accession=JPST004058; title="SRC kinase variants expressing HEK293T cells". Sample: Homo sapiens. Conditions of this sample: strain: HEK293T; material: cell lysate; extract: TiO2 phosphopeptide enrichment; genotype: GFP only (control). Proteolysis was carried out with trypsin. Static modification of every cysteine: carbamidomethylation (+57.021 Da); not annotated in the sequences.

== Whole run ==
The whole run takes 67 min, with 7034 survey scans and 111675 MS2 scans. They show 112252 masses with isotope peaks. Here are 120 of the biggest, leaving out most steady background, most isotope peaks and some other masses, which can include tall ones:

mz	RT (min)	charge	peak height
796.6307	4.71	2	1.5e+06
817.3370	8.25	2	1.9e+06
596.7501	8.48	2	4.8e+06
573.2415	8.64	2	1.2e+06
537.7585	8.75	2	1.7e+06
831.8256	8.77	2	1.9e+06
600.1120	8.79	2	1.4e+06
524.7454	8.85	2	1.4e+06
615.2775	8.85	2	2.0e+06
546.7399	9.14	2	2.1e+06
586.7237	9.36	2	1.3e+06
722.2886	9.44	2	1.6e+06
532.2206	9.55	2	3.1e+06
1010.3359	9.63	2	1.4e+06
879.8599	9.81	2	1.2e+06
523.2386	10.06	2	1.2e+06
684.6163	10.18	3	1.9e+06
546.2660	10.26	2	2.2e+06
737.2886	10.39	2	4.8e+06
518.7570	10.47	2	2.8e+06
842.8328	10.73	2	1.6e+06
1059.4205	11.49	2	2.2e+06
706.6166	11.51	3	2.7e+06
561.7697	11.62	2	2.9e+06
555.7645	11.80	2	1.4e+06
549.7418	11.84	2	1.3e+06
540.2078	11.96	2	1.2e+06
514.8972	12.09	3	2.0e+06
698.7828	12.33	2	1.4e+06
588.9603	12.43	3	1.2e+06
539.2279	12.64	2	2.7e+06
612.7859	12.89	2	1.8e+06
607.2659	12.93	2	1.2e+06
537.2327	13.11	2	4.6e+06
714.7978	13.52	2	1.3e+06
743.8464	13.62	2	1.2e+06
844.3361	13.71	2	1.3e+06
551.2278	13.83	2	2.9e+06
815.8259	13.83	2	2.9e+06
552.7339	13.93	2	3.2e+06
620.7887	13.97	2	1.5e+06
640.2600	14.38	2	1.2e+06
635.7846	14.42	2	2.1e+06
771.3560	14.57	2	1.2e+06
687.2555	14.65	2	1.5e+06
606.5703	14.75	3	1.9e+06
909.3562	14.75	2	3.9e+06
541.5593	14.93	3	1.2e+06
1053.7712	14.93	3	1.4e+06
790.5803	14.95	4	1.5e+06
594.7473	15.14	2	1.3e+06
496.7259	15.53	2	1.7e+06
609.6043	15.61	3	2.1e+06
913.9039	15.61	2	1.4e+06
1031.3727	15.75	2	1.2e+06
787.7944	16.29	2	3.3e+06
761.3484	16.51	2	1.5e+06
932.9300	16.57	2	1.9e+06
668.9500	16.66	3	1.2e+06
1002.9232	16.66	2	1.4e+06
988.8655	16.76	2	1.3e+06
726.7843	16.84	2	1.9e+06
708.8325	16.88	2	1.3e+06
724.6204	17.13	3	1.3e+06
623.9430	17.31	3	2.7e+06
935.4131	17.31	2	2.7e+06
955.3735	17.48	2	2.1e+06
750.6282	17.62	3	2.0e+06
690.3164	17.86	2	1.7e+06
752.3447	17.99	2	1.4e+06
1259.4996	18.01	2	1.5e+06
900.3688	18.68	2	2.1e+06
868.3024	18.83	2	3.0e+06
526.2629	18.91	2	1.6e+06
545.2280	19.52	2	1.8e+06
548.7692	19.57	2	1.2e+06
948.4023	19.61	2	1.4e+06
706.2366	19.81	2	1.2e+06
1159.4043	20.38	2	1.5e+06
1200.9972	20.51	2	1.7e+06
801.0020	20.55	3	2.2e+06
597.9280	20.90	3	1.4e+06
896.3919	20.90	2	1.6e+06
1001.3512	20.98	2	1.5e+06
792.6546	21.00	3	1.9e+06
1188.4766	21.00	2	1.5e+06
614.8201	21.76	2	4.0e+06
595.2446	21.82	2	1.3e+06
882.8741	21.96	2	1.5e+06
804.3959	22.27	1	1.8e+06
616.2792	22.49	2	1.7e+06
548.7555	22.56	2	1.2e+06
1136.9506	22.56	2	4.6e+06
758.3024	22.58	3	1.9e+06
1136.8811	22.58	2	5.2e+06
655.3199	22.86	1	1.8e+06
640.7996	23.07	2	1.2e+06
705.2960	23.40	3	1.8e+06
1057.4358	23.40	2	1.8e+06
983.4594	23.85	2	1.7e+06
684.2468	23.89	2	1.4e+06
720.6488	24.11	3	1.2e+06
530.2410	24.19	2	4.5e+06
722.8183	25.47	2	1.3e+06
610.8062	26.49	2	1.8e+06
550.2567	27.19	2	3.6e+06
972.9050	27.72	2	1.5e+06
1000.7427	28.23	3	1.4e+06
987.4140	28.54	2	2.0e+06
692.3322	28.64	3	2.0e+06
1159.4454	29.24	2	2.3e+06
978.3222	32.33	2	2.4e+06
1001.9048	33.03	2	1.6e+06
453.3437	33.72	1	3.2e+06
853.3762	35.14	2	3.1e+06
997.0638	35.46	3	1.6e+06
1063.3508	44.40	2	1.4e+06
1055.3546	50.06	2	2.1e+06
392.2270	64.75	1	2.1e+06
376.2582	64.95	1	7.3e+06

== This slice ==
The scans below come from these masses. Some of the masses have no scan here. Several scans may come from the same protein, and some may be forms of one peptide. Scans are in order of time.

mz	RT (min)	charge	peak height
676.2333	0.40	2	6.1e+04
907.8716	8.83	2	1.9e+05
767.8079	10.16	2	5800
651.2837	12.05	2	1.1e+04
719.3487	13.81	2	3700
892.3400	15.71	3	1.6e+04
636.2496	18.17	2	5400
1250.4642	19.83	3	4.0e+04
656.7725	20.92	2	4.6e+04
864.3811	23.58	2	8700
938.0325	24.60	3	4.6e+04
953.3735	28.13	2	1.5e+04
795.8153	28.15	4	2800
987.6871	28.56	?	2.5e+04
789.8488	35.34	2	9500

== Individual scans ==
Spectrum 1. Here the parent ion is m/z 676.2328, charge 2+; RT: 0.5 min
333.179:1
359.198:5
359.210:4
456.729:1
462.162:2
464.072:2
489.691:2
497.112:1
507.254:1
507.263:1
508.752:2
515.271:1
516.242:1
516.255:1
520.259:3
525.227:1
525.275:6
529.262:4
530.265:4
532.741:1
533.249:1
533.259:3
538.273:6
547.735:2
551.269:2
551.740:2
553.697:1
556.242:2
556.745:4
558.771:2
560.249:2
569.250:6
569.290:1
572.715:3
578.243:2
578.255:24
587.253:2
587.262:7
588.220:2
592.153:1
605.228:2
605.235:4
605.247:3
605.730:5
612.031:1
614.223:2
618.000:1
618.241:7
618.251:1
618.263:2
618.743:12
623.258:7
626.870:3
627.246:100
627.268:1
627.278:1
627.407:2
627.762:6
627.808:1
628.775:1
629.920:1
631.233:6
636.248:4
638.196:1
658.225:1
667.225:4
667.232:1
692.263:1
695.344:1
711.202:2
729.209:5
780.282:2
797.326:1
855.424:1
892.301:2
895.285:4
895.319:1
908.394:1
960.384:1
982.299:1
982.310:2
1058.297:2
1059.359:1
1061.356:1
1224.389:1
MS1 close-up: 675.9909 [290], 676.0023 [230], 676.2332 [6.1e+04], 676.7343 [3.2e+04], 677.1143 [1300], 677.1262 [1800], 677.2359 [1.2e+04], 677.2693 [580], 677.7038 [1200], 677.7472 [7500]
Top candidate: MGQPGS[Phospho]GS[Phospho]MPSR - 0.55; else another sequence or form - 0.45
Protein: Ataxin-2 (ATXN2, Q99700), if the peptide is right
Assignments: 359.20 -> y3, 627.25 -> p-H3PO4++, 638.20 -> b6, 667.23 -> p-H2O++, 895.29 -> b9-H3PO4

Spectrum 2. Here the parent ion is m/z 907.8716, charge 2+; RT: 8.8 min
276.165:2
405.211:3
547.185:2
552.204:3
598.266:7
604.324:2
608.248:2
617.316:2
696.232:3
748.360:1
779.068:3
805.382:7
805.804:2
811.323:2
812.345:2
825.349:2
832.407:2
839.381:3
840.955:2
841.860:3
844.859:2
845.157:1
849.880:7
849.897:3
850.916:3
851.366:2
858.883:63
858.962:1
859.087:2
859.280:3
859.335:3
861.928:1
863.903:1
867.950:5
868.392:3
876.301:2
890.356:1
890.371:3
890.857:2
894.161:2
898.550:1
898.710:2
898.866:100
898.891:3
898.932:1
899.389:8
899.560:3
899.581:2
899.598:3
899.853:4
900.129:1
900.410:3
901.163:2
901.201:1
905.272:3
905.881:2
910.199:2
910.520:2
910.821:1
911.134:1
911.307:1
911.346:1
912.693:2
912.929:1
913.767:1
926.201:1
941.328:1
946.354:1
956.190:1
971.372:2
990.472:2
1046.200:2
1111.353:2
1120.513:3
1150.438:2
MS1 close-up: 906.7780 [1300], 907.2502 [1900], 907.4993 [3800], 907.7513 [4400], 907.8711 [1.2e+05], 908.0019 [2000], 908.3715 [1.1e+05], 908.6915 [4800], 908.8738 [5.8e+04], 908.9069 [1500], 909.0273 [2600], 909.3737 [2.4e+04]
Top candidate: EGRGES[Phospho]ENAGTNQETR - 0.90
Protein: Serine/arginine-rich splicing factor 4 (SRSF4, Q08170)
Assignments: 276.17 -> y2, 405.21 -> y3, 598.27 -> b6-H3PO4, 696.23 -> b6, 748.36 -> y6, 805.38 -> y7, 858.88 -> p-H3PO4++, 898.87 -> p-H2O++, 990.47 -> y9, 1150.44 -> b11-H2O

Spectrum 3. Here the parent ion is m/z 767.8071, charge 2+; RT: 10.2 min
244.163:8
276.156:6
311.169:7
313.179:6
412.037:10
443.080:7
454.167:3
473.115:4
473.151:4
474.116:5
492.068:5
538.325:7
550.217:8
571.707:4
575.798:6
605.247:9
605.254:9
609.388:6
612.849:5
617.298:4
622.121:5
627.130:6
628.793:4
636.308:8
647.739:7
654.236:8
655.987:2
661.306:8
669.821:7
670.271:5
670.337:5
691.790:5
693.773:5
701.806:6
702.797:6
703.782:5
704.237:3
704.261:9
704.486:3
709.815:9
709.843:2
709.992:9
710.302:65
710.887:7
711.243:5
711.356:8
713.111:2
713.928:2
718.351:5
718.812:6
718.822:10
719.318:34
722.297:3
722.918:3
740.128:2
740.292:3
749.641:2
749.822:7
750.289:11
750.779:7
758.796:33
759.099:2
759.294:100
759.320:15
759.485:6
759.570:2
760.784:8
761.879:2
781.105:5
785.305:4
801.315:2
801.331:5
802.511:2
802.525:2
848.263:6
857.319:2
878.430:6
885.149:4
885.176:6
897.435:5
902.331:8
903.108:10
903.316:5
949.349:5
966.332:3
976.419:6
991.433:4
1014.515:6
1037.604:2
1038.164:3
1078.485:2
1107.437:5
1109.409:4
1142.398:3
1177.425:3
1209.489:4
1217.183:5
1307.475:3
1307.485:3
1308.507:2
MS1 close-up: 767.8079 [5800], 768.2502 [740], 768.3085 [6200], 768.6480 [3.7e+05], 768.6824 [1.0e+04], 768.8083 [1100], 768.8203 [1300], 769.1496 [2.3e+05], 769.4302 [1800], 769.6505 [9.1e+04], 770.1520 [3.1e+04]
Top candidate: QVTCENS[Phospho]PKS[Phospho]PK - 0.65; else QVT[Phospho]CENSPKS[Phospho]PK - 0.25
Protein: Centromere-associated protein E (CENPE, Q02224)
Assignments (best match): 244.16 -> y2, 311.17 -> b3-H2O, 313.18 -> y3-H3PO4, 538.33 -> y5-H3PO4, 605.25 -> y10-H3PO4++, 636.31 -> y5, 654.24 -> y10++, 703.78 -> y11++, 718.81 -> p-H3PO4++, 758.80 -> p-H2O++, 759.29 -> p-NH3++, 785.31 -> y6-H2O, 801.32 -> b7-H3PO4, 1209.49 -> y10-H3PO4, 1307.48 -> y10

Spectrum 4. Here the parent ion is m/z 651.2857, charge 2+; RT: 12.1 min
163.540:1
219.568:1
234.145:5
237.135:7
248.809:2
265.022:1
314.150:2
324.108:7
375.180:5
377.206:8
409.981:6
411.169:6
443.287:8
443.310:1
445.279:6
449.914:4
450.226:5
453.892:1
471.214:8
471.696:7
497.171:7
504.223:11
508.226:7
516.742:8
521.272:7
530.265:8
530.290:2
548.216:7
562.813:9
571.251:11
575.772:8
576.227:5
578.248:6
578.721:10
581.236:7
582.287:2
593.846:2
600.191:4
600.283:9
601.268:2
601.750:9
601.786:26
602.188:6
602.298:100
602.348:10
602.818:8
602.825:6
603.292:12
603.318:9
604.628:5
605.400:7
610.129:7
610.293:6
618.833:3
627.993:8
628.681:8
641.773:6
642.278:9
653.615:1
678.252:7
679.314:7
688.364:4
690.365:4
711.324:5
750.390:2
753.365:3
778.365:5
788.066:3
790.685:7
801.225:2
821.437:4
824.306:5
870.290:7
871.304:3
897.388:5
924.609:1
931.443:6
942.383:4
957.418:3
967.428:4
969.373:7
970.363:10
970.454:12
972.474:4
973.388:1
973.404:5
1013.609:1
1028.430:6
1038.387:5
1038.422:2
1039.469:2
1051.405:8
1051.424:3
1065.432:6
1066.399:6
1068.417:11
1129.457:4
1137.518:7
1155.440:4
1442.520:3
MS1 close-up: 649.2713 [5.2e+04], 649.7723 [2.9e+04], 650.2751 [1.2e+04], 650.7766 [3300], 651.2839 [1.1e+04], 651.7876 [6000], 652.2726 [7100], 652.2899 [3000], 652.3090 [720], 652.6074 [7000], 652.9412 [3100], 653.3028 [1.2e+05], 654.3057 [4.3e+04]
Top candidate: GSKGS[Phospho]EEDVVSK - 0.90
Protein: ORC ubiquitin ligase 1 (OBI1, Q5W0B1)
Assignments: 234.15 -> y2, 497.17 -> b5, 530.27 -> y10-H3PO4++, 530.29 -> y5-NH3, 602.30 -> p-H3PO4++, 642.28 -> p-H2O++, 870.29 -> b8, 931.44 -> y9-H3PO4, 969.37 -> b9, 970.45 -> b10-H3PO4, 1051.41 -> b10-NH3, 1068.42 -> b10, 1155.44 -> b11

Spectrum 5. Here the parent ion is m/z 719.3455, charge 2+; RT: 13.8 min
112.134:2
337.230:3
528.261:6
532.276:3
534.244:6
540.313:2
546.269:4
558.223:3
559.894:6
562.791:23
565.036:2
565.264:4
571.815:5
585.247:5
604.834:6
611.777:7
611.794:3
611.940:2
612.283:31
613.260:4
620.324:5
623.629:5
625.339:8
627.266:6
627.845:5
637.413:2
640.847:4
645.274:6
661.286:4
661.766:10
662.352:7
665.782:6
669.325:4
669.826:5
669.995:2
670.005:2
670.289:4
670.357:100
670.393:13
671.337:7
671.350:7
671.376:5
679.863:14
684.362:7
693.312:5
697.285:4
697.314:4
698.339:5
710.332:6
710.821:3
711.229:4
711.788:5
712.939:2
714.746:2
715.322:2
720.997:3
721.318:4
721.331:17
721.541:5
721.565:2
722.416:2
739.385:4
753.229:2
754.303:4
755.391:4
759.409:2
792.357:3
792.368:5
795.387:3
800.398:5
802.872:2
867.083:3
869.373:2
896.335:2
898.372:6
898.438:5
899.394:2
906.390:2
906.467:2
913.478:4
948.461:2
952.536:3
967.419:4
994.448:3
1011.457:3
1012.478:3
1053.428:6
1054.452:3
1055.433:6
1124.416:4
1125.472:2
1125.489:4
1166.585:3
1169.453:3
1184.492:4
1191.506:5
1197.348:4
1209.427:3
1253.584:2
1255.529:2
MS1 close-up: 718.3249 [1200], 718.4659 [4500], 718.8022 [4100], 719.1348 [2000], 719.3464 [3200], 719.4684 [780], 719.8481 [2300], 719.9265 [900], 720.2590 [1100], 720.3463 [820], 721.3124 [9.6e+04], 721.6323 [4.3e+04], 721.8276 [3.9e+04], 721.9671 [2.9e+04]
Top candidate: SKPNLPSESRS[Phospho]R - 0.50; else SKPNLPSES[Phospho]RSR - 0.30; else SKPNLPS[Phospho]ESRSR - 0.10
Protein: Serine/arginine-rich splicing factor 4 (SRSF4, Q08170)
Assignments (best match): 540.31 -> b5, 562.79 -> y10-H3PO4++, 585.25 -> y4, 611.78 -> y10++, 670.36 -> p-H3PO4++, 710.33 -> p-H2O++, 710.82 -> p-NH3++, 800.40 -> y7-H3PO4, 898.37 -> y7, 913.48 -> y8-H3PO4, 1011.46 -> y8, 1125.49 -> y9

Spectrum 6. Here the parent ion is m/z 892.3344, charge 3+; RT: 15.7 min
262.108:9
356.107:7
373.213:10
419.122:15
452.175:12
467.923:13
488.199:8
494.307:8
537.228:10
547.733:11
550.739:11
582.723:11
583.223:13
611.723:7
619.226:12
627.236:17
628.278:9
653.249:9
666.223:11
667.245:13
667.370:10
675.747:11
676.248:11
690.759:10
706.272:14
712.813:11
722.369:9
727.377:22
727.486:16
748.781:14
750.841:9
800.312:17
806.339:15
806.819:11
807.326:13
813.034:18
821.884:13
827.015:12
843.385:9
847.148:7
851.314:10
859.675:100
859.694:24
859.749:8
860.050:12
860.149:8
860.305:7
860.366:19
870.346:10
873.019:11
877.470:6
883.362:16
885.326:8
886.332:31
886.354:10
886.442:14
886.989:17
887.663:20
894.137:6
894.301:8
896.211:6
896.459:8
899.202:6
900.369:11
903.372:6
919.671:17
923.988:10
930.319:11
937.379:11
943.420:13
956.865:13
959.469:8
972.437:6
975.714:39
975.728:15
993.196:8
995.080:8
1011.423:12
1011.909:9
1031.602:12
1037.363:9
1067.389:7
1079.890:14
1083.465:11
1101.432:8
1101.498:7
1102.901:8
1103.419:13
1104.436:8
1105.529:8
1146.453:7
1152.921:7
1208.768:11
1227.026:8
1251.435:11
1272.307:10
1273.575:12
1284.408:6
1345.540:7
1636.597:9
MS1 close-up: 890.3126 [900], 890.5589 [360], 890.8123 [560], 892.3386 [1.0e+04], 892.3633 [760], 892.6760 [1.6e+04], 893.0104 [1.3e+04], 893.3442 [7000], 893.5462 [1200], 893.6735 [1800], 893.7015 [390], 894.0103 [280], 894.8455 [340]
Top candidate: RPSTAVDEEDEDS[Phospho]PSECHT[Phospho]PEK - 0.80; else RPSTAVDEEDEDS[Phospho]PS[Phospho]ECHTPEK - 0.05
Protein: Apoptosis-resistant E3 ubiquitin protein ligase 1 (AREL1, O15033)
Assignments (best match): 373.21 -> y3, 582.72 -> y9++, 583.22 -> y9++ isotope, 666.22 -> y10++, 727.38 -> b7, 851.31 -> y6, 859.68 -> p-H3PO4+++, 886.33 -> p-H2O+++, 1067.39 -> y8, 1083.47 -> b10-NH3, 1102.90 -> b19-H3PO4++, 1251.44 -> y21-NH3++

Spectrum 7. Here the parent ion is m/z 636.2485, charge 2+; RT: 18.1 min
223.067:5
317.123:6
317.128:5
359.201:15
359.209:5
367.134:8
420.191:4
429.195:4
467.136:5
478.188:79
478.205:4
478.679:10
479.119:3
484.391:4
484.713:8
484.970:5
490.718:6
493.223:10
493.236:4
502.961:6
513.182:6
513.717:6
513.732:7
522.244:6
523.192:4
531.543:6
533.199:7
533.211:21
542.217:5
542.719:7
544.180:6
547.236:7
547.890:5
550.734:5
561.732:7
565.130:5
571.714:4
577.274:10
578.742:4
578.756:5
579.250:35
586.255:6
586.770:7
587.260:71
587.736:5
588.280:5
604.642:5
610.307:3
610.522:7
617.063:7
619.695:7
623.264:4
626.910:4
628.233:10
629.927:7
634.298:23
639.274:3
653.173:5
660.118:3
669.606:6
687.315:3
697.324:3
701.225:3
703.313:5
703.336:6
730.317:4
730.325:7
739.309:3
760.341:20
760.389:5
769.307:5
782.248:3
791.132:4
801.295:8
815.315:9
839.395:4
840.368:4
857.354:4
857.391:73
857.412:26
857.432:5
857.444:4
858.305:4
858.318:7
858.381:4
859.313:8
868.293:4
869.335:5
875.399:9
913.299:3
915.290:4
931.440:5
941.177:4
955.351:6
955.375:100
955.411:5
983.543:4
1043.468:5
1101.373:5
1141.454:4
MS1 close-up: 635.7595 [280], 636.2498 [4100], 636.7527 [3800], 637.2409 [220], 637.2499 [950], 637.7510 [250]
Top candidate: MGQPGS[Phospho]GSMPSR - 0.99
Protein: Ataxin-2 (ATXN2, Q99700)
Assignments: 317.13 -> b3, 359.20 -> y3, 429.20 -> y9-H3PO4++, 478.19 -> y9++, 493.22 -> y10-H3PO4++, 533.21 -> y10-H2O++, 542.22 -> y10++, 577.27 -> y5, 587.26 -> p-H3PO4++, 634.30 -> y6, 703.31 -> y7-H3PO4, 760.34 -> y8-H3PO4, 782.25 -> b8, 801.30 -> y7, 815.32 -> b9-H3PO4, 857.39 -> y9-H3PO4, 858.32 -> y8, 913.30 -> b9, 955.38 -> y9

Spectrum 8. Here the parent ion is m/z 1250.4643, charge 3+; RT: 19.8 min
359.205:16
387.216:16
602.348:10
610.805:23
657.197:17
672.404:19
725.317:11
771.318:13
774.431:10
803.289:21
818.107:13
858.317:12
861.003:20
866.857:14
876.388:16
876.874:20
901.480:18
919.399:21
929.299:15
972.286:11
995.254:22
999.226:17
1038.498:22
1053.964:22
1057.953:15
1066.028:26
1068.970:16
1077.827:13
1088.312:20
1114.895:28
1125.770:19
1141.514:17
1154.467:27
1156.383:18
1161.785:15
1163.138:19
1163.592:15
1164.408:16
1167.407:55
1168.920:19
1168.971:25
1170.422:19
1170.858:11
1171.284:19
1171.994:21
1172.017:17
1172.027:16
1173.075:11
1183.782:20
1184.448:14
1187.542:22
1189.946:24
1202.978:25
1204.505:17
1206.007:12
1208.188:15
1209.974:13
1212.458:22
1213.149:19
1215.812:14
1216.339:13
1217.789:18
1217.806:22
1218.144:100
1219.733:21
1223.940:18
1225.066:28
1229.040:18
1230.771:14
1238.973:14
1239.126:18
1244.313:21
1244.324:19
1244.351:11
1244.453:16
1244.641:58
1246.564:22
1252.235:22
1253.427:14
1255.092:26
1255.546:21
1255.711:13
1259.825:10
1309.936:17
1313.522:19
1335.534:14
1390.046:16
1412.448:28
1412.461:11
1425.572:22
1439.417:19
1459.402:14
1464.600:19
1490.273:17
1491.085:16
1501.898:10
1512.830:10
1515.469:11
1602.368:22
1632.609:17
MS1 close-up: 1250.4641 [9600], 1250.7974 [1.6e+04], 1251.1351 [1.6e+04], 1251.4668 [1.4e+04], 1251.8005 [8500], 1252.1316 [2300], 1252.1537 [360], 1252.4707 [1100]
Top candidate: NSCQDS[Phospho]EADEETS[Phospho]PGFDEQEDGSSSQTANKPSR - 0.25; else NS[Phospho]CQDSEADEETS[Phospho]PGFDEQEDGSSSQTANKPSR - 0.20; else another sequence or form - 0.55
Protein: Poly(ADP-ribose) glycohydrolase (PARG, Q86W56), if the peptide is right
Assignments (best match): 359.21 -> y3, 387.22 -> y7++, 901.48 -> y8, 1068.97 -> y20++, 1202.98 -> y22++, 1216.34 -> b10, 1217.81 -> p-H3PO4+++, 1244.45 -> p-H2O+++, 1515.47 -> b13-H3PO4

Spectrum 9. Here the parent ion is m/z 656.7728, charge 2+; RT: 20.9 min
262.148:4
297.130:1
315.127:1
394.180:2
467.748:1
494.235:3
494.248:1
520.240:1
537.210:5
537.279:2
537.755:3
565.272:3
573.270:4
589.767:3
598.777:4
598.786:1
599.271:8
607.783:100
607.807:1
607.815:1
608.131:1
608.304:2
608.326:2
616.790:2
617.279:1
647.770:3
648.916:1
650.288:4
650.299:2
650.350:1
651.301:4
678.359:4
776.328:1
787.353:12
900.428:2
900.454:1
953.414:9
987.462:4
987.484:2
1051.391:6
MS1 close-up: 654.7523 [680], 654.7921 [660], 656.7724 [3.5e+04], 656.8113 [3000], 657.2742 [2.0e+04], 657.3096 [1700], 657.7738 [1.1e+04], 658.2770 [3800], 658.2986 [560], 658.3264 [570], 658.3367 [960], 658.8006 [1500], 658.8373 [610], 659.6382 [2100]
Top candidate: Y[Phospho]VPPHLS[Phospho]PDK - 0.85; else another sequence or form - 0.15
Protein: Poly(ADP-ribose) glycohydrolase (PARG, Q86W56)
Assignments: 394.18 -> b6++, 537.21 -> b4, 607.78 -> p-H3PO4++, 647.77 -> p-H2O++, 678.36 -> y6-H3PO4, 776.33 -> y6, 787.35 -> b6

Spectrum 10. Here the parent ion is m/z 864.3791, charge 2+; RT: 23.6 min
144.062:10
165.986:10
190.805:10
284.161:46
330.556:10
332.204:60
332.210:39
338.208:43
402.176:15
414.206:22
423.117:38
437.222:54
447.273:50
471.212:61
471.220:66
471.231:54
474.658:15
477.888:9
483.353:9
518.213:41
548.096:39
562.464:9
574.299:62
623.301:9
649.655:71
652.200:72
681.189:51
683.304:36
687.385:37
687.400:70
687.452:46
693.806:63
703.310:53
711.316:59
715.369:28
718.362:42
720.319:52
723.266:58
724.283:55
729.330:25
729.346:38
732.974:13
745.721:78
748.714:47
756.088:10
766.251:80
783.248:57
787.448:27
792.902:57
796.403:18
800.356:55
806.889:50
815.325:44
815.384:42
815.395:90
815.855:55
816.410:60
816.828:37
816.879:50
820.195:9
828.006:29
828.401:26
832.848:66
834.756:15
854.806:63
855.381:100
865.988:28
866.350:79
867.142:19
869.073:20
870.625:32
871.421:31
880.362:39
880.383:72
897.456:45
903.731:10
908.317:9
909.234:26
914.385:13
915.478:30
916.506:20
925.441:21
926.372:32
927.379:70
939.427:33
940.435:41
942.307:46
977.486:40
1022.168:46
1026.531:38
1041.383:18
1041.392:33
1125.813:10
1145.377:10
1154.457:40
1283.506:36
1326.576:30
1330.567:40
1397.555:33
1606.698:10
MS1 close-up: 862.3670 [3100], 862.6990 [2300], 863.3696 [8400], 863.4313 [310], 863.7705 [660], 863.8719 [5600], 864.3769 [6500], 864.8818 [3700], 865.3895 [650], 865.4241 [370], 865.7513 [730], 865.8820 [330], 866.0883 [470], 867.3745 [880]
Top candidate: TKGDS[Phospho]DEEVIQDGVR - 0.60; else T[Phospho]KGDSDEEVIQDGVR - 0.25; else another sequence or form - 0.15
Protein: Iron-sulfur cluster assembly 1 homolog, mitochondrial (ISCA1, Q9BUE6)
Assignments (best match): 471.22 -> b5-H3PO4, 574.30 -> y5, 687.39 -> y6, 815.38 -> p-H3PO4++, 855.38 -> p-H2O++, 915.48 -> y8, 942.31 -> b8, 1026.53 -> y9-H2O, 1041.38 -> b9, 1154.46 -> b10, 1326.58 -> y11, 1397.56 -> b12

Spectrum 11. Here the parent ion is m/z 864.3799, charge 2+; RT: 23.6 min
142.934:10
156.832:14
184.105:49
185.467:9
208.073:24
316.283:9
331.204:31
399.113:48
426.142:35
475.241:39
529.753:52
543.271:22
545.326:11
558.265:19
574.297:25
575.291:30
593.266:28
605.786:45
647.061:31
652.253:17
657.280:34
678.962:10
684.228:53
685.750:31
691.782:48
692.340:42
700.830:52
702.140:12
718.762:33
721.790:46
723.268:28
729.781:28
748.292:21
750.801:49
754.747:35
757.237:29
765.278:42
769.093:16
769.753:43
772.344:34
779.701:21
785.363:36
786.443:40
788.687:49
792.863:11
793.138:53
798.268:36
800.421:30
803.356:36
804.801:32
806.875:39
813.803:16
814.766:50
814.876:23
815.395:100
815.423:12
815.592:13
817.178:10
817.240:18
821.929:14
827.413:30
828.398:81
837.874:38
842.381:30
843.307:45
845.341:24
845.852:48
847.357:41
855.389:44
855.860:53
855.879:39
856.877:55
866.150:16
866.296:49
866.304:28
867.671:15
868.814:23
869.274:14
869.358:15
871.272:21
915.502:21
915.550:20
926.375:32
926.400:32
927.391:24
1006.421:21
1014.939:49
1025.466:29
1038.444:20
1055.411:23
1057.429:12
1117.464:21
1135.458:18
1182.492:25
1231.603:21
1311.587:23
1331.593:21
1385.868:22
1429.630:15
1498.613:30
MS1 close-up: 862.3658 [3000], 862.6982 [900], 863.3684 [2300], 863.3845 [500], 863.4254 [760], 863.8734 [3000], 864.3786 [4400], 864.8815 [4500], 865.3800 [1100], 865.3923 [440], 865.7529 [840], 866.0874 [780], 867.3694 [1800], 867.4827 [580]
Top candidate: TKGDS[Phospho]DEEVIQDGVR - 0.75; else T[Phospho]KGDSDEEVIQDGVR - 0.15
Protein: Iron-sulfur cluster assembly 1 homolog, mitochondrial (ISCA1, Q9BUE6)
Assignments (best match): 331.20 -> y3, 574.30 -> y5, 684.23 -> b6, 700.83 -> y13-H3PO4++, 786.44 -> y7, 815.40 -> p-H3PO4++, 855.39 -> p-H2O++, 855.86 -> p-NH3++, 915.50 -> y8, 1498.61 -> y13

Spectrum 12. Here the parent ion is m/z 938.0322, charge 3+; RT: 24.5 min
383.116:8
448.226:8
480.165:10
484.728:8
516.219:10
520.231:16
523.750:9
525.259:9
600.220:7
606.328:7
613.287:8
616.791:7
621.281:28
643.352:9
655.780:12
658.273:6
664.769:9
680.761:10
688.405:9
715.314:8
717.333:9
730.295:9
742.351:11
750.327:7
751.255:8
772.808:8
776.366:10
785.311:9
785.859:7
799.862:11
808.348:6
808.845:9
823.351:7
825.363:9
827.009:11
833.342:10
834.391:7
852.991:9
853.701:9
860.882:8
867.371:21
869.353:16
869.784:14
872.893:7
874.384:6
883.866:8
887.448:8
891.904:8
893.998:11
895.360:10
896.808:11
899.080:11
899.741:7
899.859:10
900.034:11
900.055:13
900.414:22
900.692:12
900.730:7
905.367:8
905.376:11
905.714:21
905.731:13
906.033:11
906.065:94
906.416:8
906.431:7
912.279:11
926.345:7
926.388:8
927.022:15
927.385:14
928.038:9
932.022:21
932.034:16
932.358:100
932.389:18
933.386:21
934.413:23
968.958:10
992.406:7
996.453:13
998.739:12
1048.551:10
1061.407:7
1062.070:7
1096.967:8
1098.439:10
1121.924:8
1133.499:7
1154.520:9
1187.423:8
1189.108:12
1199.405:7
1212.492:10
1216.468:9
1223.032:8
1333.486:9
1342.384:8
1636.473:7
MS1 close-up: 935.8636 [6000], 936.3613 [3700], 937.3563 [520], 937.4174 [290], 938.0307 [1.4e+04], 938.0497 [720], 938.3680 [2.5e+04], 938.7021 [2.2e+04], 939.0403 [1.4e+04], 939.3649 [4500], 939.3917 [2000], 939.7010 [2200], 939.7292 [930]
Top candidate: EEGEM[Oxidation]VEQGEEEAGEEEEEEQDQK - 0.55; else another sequence or form - 0.45
Assignments: 895.36 -> y15-H2O++, 905.38 -> y7, 932.02 -> p-H2O+++, 932.36 -> p-NH3+++, 1061.41 -> y18++, 1333.49 -> y23-NH3++

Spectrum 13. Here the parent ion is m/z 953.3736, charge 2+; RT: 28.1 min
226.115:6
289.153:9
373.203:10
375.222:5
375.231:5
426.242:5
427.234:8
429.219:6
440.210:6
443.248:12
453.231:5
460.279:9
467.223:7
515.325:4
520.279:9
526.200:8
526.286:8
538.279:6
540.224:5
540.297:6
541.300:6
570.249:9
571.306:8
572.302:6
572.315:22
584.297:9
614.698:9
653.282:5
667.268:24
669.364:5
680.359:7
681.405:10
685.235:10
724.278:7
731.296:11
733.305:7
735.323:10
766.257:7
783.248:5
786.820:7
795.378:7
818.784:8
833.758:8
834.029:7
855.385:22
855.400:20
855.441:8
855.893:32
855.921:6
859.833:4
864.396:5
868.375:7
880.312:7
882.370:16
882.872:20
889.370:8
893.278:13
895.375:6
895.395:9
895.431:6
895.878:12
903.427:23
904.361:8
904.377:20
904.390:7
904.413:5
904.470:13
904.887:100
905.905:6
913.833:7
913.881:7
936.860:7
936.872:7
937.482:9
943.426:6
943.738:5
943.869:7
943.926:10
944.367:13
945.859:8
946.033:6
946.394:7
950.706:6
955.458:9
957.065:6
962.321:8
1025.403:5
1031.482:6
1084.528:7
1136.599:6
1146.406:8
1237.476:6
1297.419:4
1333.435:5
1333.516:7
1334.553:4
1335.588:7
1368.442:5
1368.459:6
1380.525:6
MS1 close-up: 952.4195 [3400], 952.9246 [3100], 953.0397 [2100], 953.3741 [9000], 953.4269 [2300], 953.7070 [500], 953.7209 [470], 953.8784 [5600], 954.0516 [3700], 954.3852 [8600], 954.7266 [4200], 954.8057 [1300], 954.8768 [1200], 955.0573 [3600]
Top candidate: TRTS[Phospho]S[Phospho]EASMDAAYLDK - 0.35; else T[Phospho]RTSS[Phospho]EASMDAAYLDK - 0.25; else TRT[Phospho]SS[Phospho]EASMDAAYLDK - 0.10; else T[Phospho]RTS[Phospho]SEASMDAAYLDK - 0.05; else another sequence or form - 0.25
Protein: ORC ubiquitin ligase 1 (OBI1, Q5W0B1), if the peptide is right
Assignments (best match): 375.22 -> y3, 520.28 -> y4-H2O, 526.20 -> b4, 538.28 -> y4, 680.36 -> y6, 766.26 -> b13++, 795.38 -> y7, 880.31 -> b15++, 893.28 -> b7, 904.38 -> p-H3PO4++, 944.37 -> p-H2O++, 1297.42 -> b11, 1368.46 -> b12, 1380.53 -> y12

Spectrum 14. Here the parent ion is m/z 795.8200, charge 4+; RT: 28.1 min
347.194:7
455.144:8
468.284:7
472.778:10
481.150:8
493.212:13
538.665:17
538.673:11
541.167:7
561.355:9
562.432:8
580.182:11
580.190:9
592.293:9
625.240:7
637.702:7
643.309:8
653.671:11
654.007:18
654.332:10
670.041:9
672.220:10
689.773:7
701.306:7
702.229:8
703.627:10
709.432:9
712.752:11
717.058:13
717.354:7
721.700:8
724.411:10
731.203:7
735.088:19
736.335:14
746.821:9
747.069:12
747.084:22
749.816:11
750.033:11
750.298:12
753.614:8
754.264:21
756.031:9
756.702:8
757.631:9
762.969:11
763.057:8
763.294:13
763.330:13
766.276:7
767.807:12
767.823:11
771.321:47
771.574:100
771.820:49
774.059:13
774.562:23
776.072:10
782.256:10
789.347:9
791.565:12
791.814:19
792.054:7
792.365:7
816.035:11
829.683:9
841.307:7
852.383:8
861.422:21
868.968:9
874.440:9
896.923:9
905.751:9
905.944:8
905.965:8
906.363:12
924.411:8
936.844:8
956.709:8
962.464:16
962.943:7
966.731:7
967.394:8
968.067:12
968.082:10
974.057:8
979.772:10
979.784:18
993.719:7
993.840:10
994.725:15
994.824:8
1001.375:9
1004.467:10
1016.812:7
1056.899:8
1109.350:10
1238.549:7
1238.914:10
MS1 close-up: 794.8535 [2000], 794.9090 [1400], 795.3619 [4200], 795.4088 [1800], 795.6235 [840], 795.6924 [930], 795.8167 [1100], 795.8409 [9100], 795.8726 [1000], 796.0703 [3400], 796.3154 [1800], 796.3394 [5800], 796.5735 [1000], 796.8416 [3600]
Top candidate: S[Phospho]PQNDDHS[Phospho]DTDSEENRDNQQFLTTVK - 0.30; else S[Phospho]PQNDDHSDT[Phospho]DSEENRDNQQFLTTVK - 0.20; else another sequence or form - 0.50
Protein: Poly(ADP-ribose) glycohydrolase (PARG, Q86W56), if the peptide is right
Assignments (best match): 561.36 -> y5, 580.19 -> b10-H3PO4++, 637.70 -> b11-H3PO4++, 721.70 -> b12-NH3++, 771.32 -> p-H3PO4++++, 771.57 -> p-H3PO4++++ isotope, 771.82 -> p-H3PO4++++ 2nd isotope, 782.26 -> b19+++, 791.57 -> p-NH3++++, 791.81 -> p-NH3++++ isotope, 861.42 -> y14++, 962.46 -> y16++, 1004.47 -> y17-NH3++

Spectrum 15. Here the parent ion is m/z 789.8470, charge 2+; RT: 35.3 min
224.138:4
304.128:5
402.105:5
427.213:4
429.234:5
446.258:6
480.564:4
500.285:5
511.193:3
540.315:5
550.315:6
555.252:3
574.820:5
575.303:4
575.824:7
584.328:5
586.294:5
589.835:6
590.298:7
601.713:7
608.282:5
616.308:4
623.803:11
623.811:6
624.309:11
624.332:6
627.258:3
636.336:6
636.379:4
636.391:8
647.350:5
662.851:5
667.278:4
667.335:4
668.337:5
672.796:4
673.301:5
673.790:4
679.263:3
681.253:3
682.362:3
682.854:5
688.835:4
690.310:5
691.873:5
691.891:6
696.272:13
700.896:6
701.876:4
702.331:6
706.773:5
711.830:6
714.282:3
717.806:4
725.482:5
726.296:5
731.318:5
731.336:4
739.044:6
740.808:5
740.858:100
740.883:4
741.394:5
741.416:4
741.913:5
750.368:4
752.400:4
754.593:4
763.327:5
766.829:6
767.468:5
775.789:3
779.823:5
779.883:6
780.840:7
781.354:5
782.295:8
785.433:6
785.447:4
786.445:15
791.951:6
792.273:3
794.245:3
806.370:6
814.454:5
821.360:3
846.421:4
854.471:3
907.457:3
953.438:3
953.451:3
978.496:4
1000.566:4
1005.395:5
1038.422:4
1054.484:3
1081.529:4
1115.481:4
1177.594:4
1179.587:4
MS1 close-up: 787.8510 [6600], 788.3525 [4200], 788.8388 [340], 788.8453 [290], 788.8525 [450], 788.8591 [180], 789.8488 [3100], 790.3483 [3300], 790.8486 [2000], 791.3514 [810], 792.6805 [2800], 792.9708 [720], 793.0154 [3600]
Top candidate: SFS[Phospho]PKS[Phospho]PLELGEK - 0.98
Protein: NGFI-A-binding protein 2 (NAB2, Q15742)
Assignments: 304.13 -> b3-H3PO4, 402.11 -> b3, 429.23 -> y4-NH3, 446.26 -> y4, 540.32 -> y10-H3PO4++, 575.30 -> y5, 623.81 -> y11-H3PO4++, 627.26 -> b5, 672.80 -> y11++, 673.30 -> y11++ isotope, 696.27 -> b6-H3PO4, 740.86 -> p-H3PO4++, 780.84 -> p-H2O++, 785.45 -> y7, 794.25 -> b6, 854.47 -> y8-H3PO4, 1177.59 -> y10

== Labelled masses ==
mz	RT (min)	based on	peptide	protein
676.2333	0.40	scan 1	MGQPGS[Phospho]GS[Phospho]MPSR (uncertain)	ATXN2, if the peptide is right
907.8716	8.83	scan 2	EGRGES[Phospho]ENAGTNQETR	SRSF4
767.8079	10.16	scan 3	QVTCENS[Phospho]PKS[Phospho]PK (site uncertain)	CENPE
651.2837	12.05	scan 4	GSKGS[Phospho]EEDVVSK	OBI1
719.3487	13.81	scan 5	SKPNLPSESRS[Phospho]R (site uncertain)	SRSF4
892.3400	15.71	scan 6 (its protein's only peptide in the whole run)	RPSTAVDEEDEDS[Phospho]PSECHT[Phospho]PEK (site uncertain)	AREL1 (rests on one peptide)
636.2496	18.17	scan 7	MGQPGS[Phospho]GSMPSR	ATXN2
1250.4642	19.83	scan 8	NSCQDS[Phospho]EADEETS[Phospho]PGFDEQEDGSSSQTANKPSR (only a guess)	PARG, if the peptide is right
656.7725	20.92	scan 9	Y[Phospho]VPPHLS[Phospho]PDK	PARG
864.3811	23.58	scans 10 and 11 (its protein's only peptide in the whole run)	TKGDS[Phospho]DEEVIQDGVR (site uncertain)	ISCA1 (rests on one peptide)
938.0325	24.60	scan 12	EEGEM[Oxidation]VEQGEEEAGEEEEEEQDQK (uncertain)	-
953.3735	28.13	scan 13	TRTS[Phospho]S[Phospho]EASMDAAYLDK (only a guess)	OBI1, if the peptide is right
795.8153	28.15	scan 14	S[Phospho]PQNDDHS[Phospho]DTDSEENRDNQQFLTTVK (only a guess)	PARG, if the peptide is right
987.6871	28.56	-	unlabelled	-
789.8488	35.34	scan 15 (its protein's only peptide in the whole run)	SFS[Phospho]PKS[Phospho]PLELGEK	NAB2 (rests on one peptide)

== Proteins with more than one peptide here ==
- Scans 2 and 5: 2 peptides of Serine/arginine-rich splicing factor 4 (SRSF4, Q08170). These scans cover residues 426-441 and 450-461 of its 494 residues.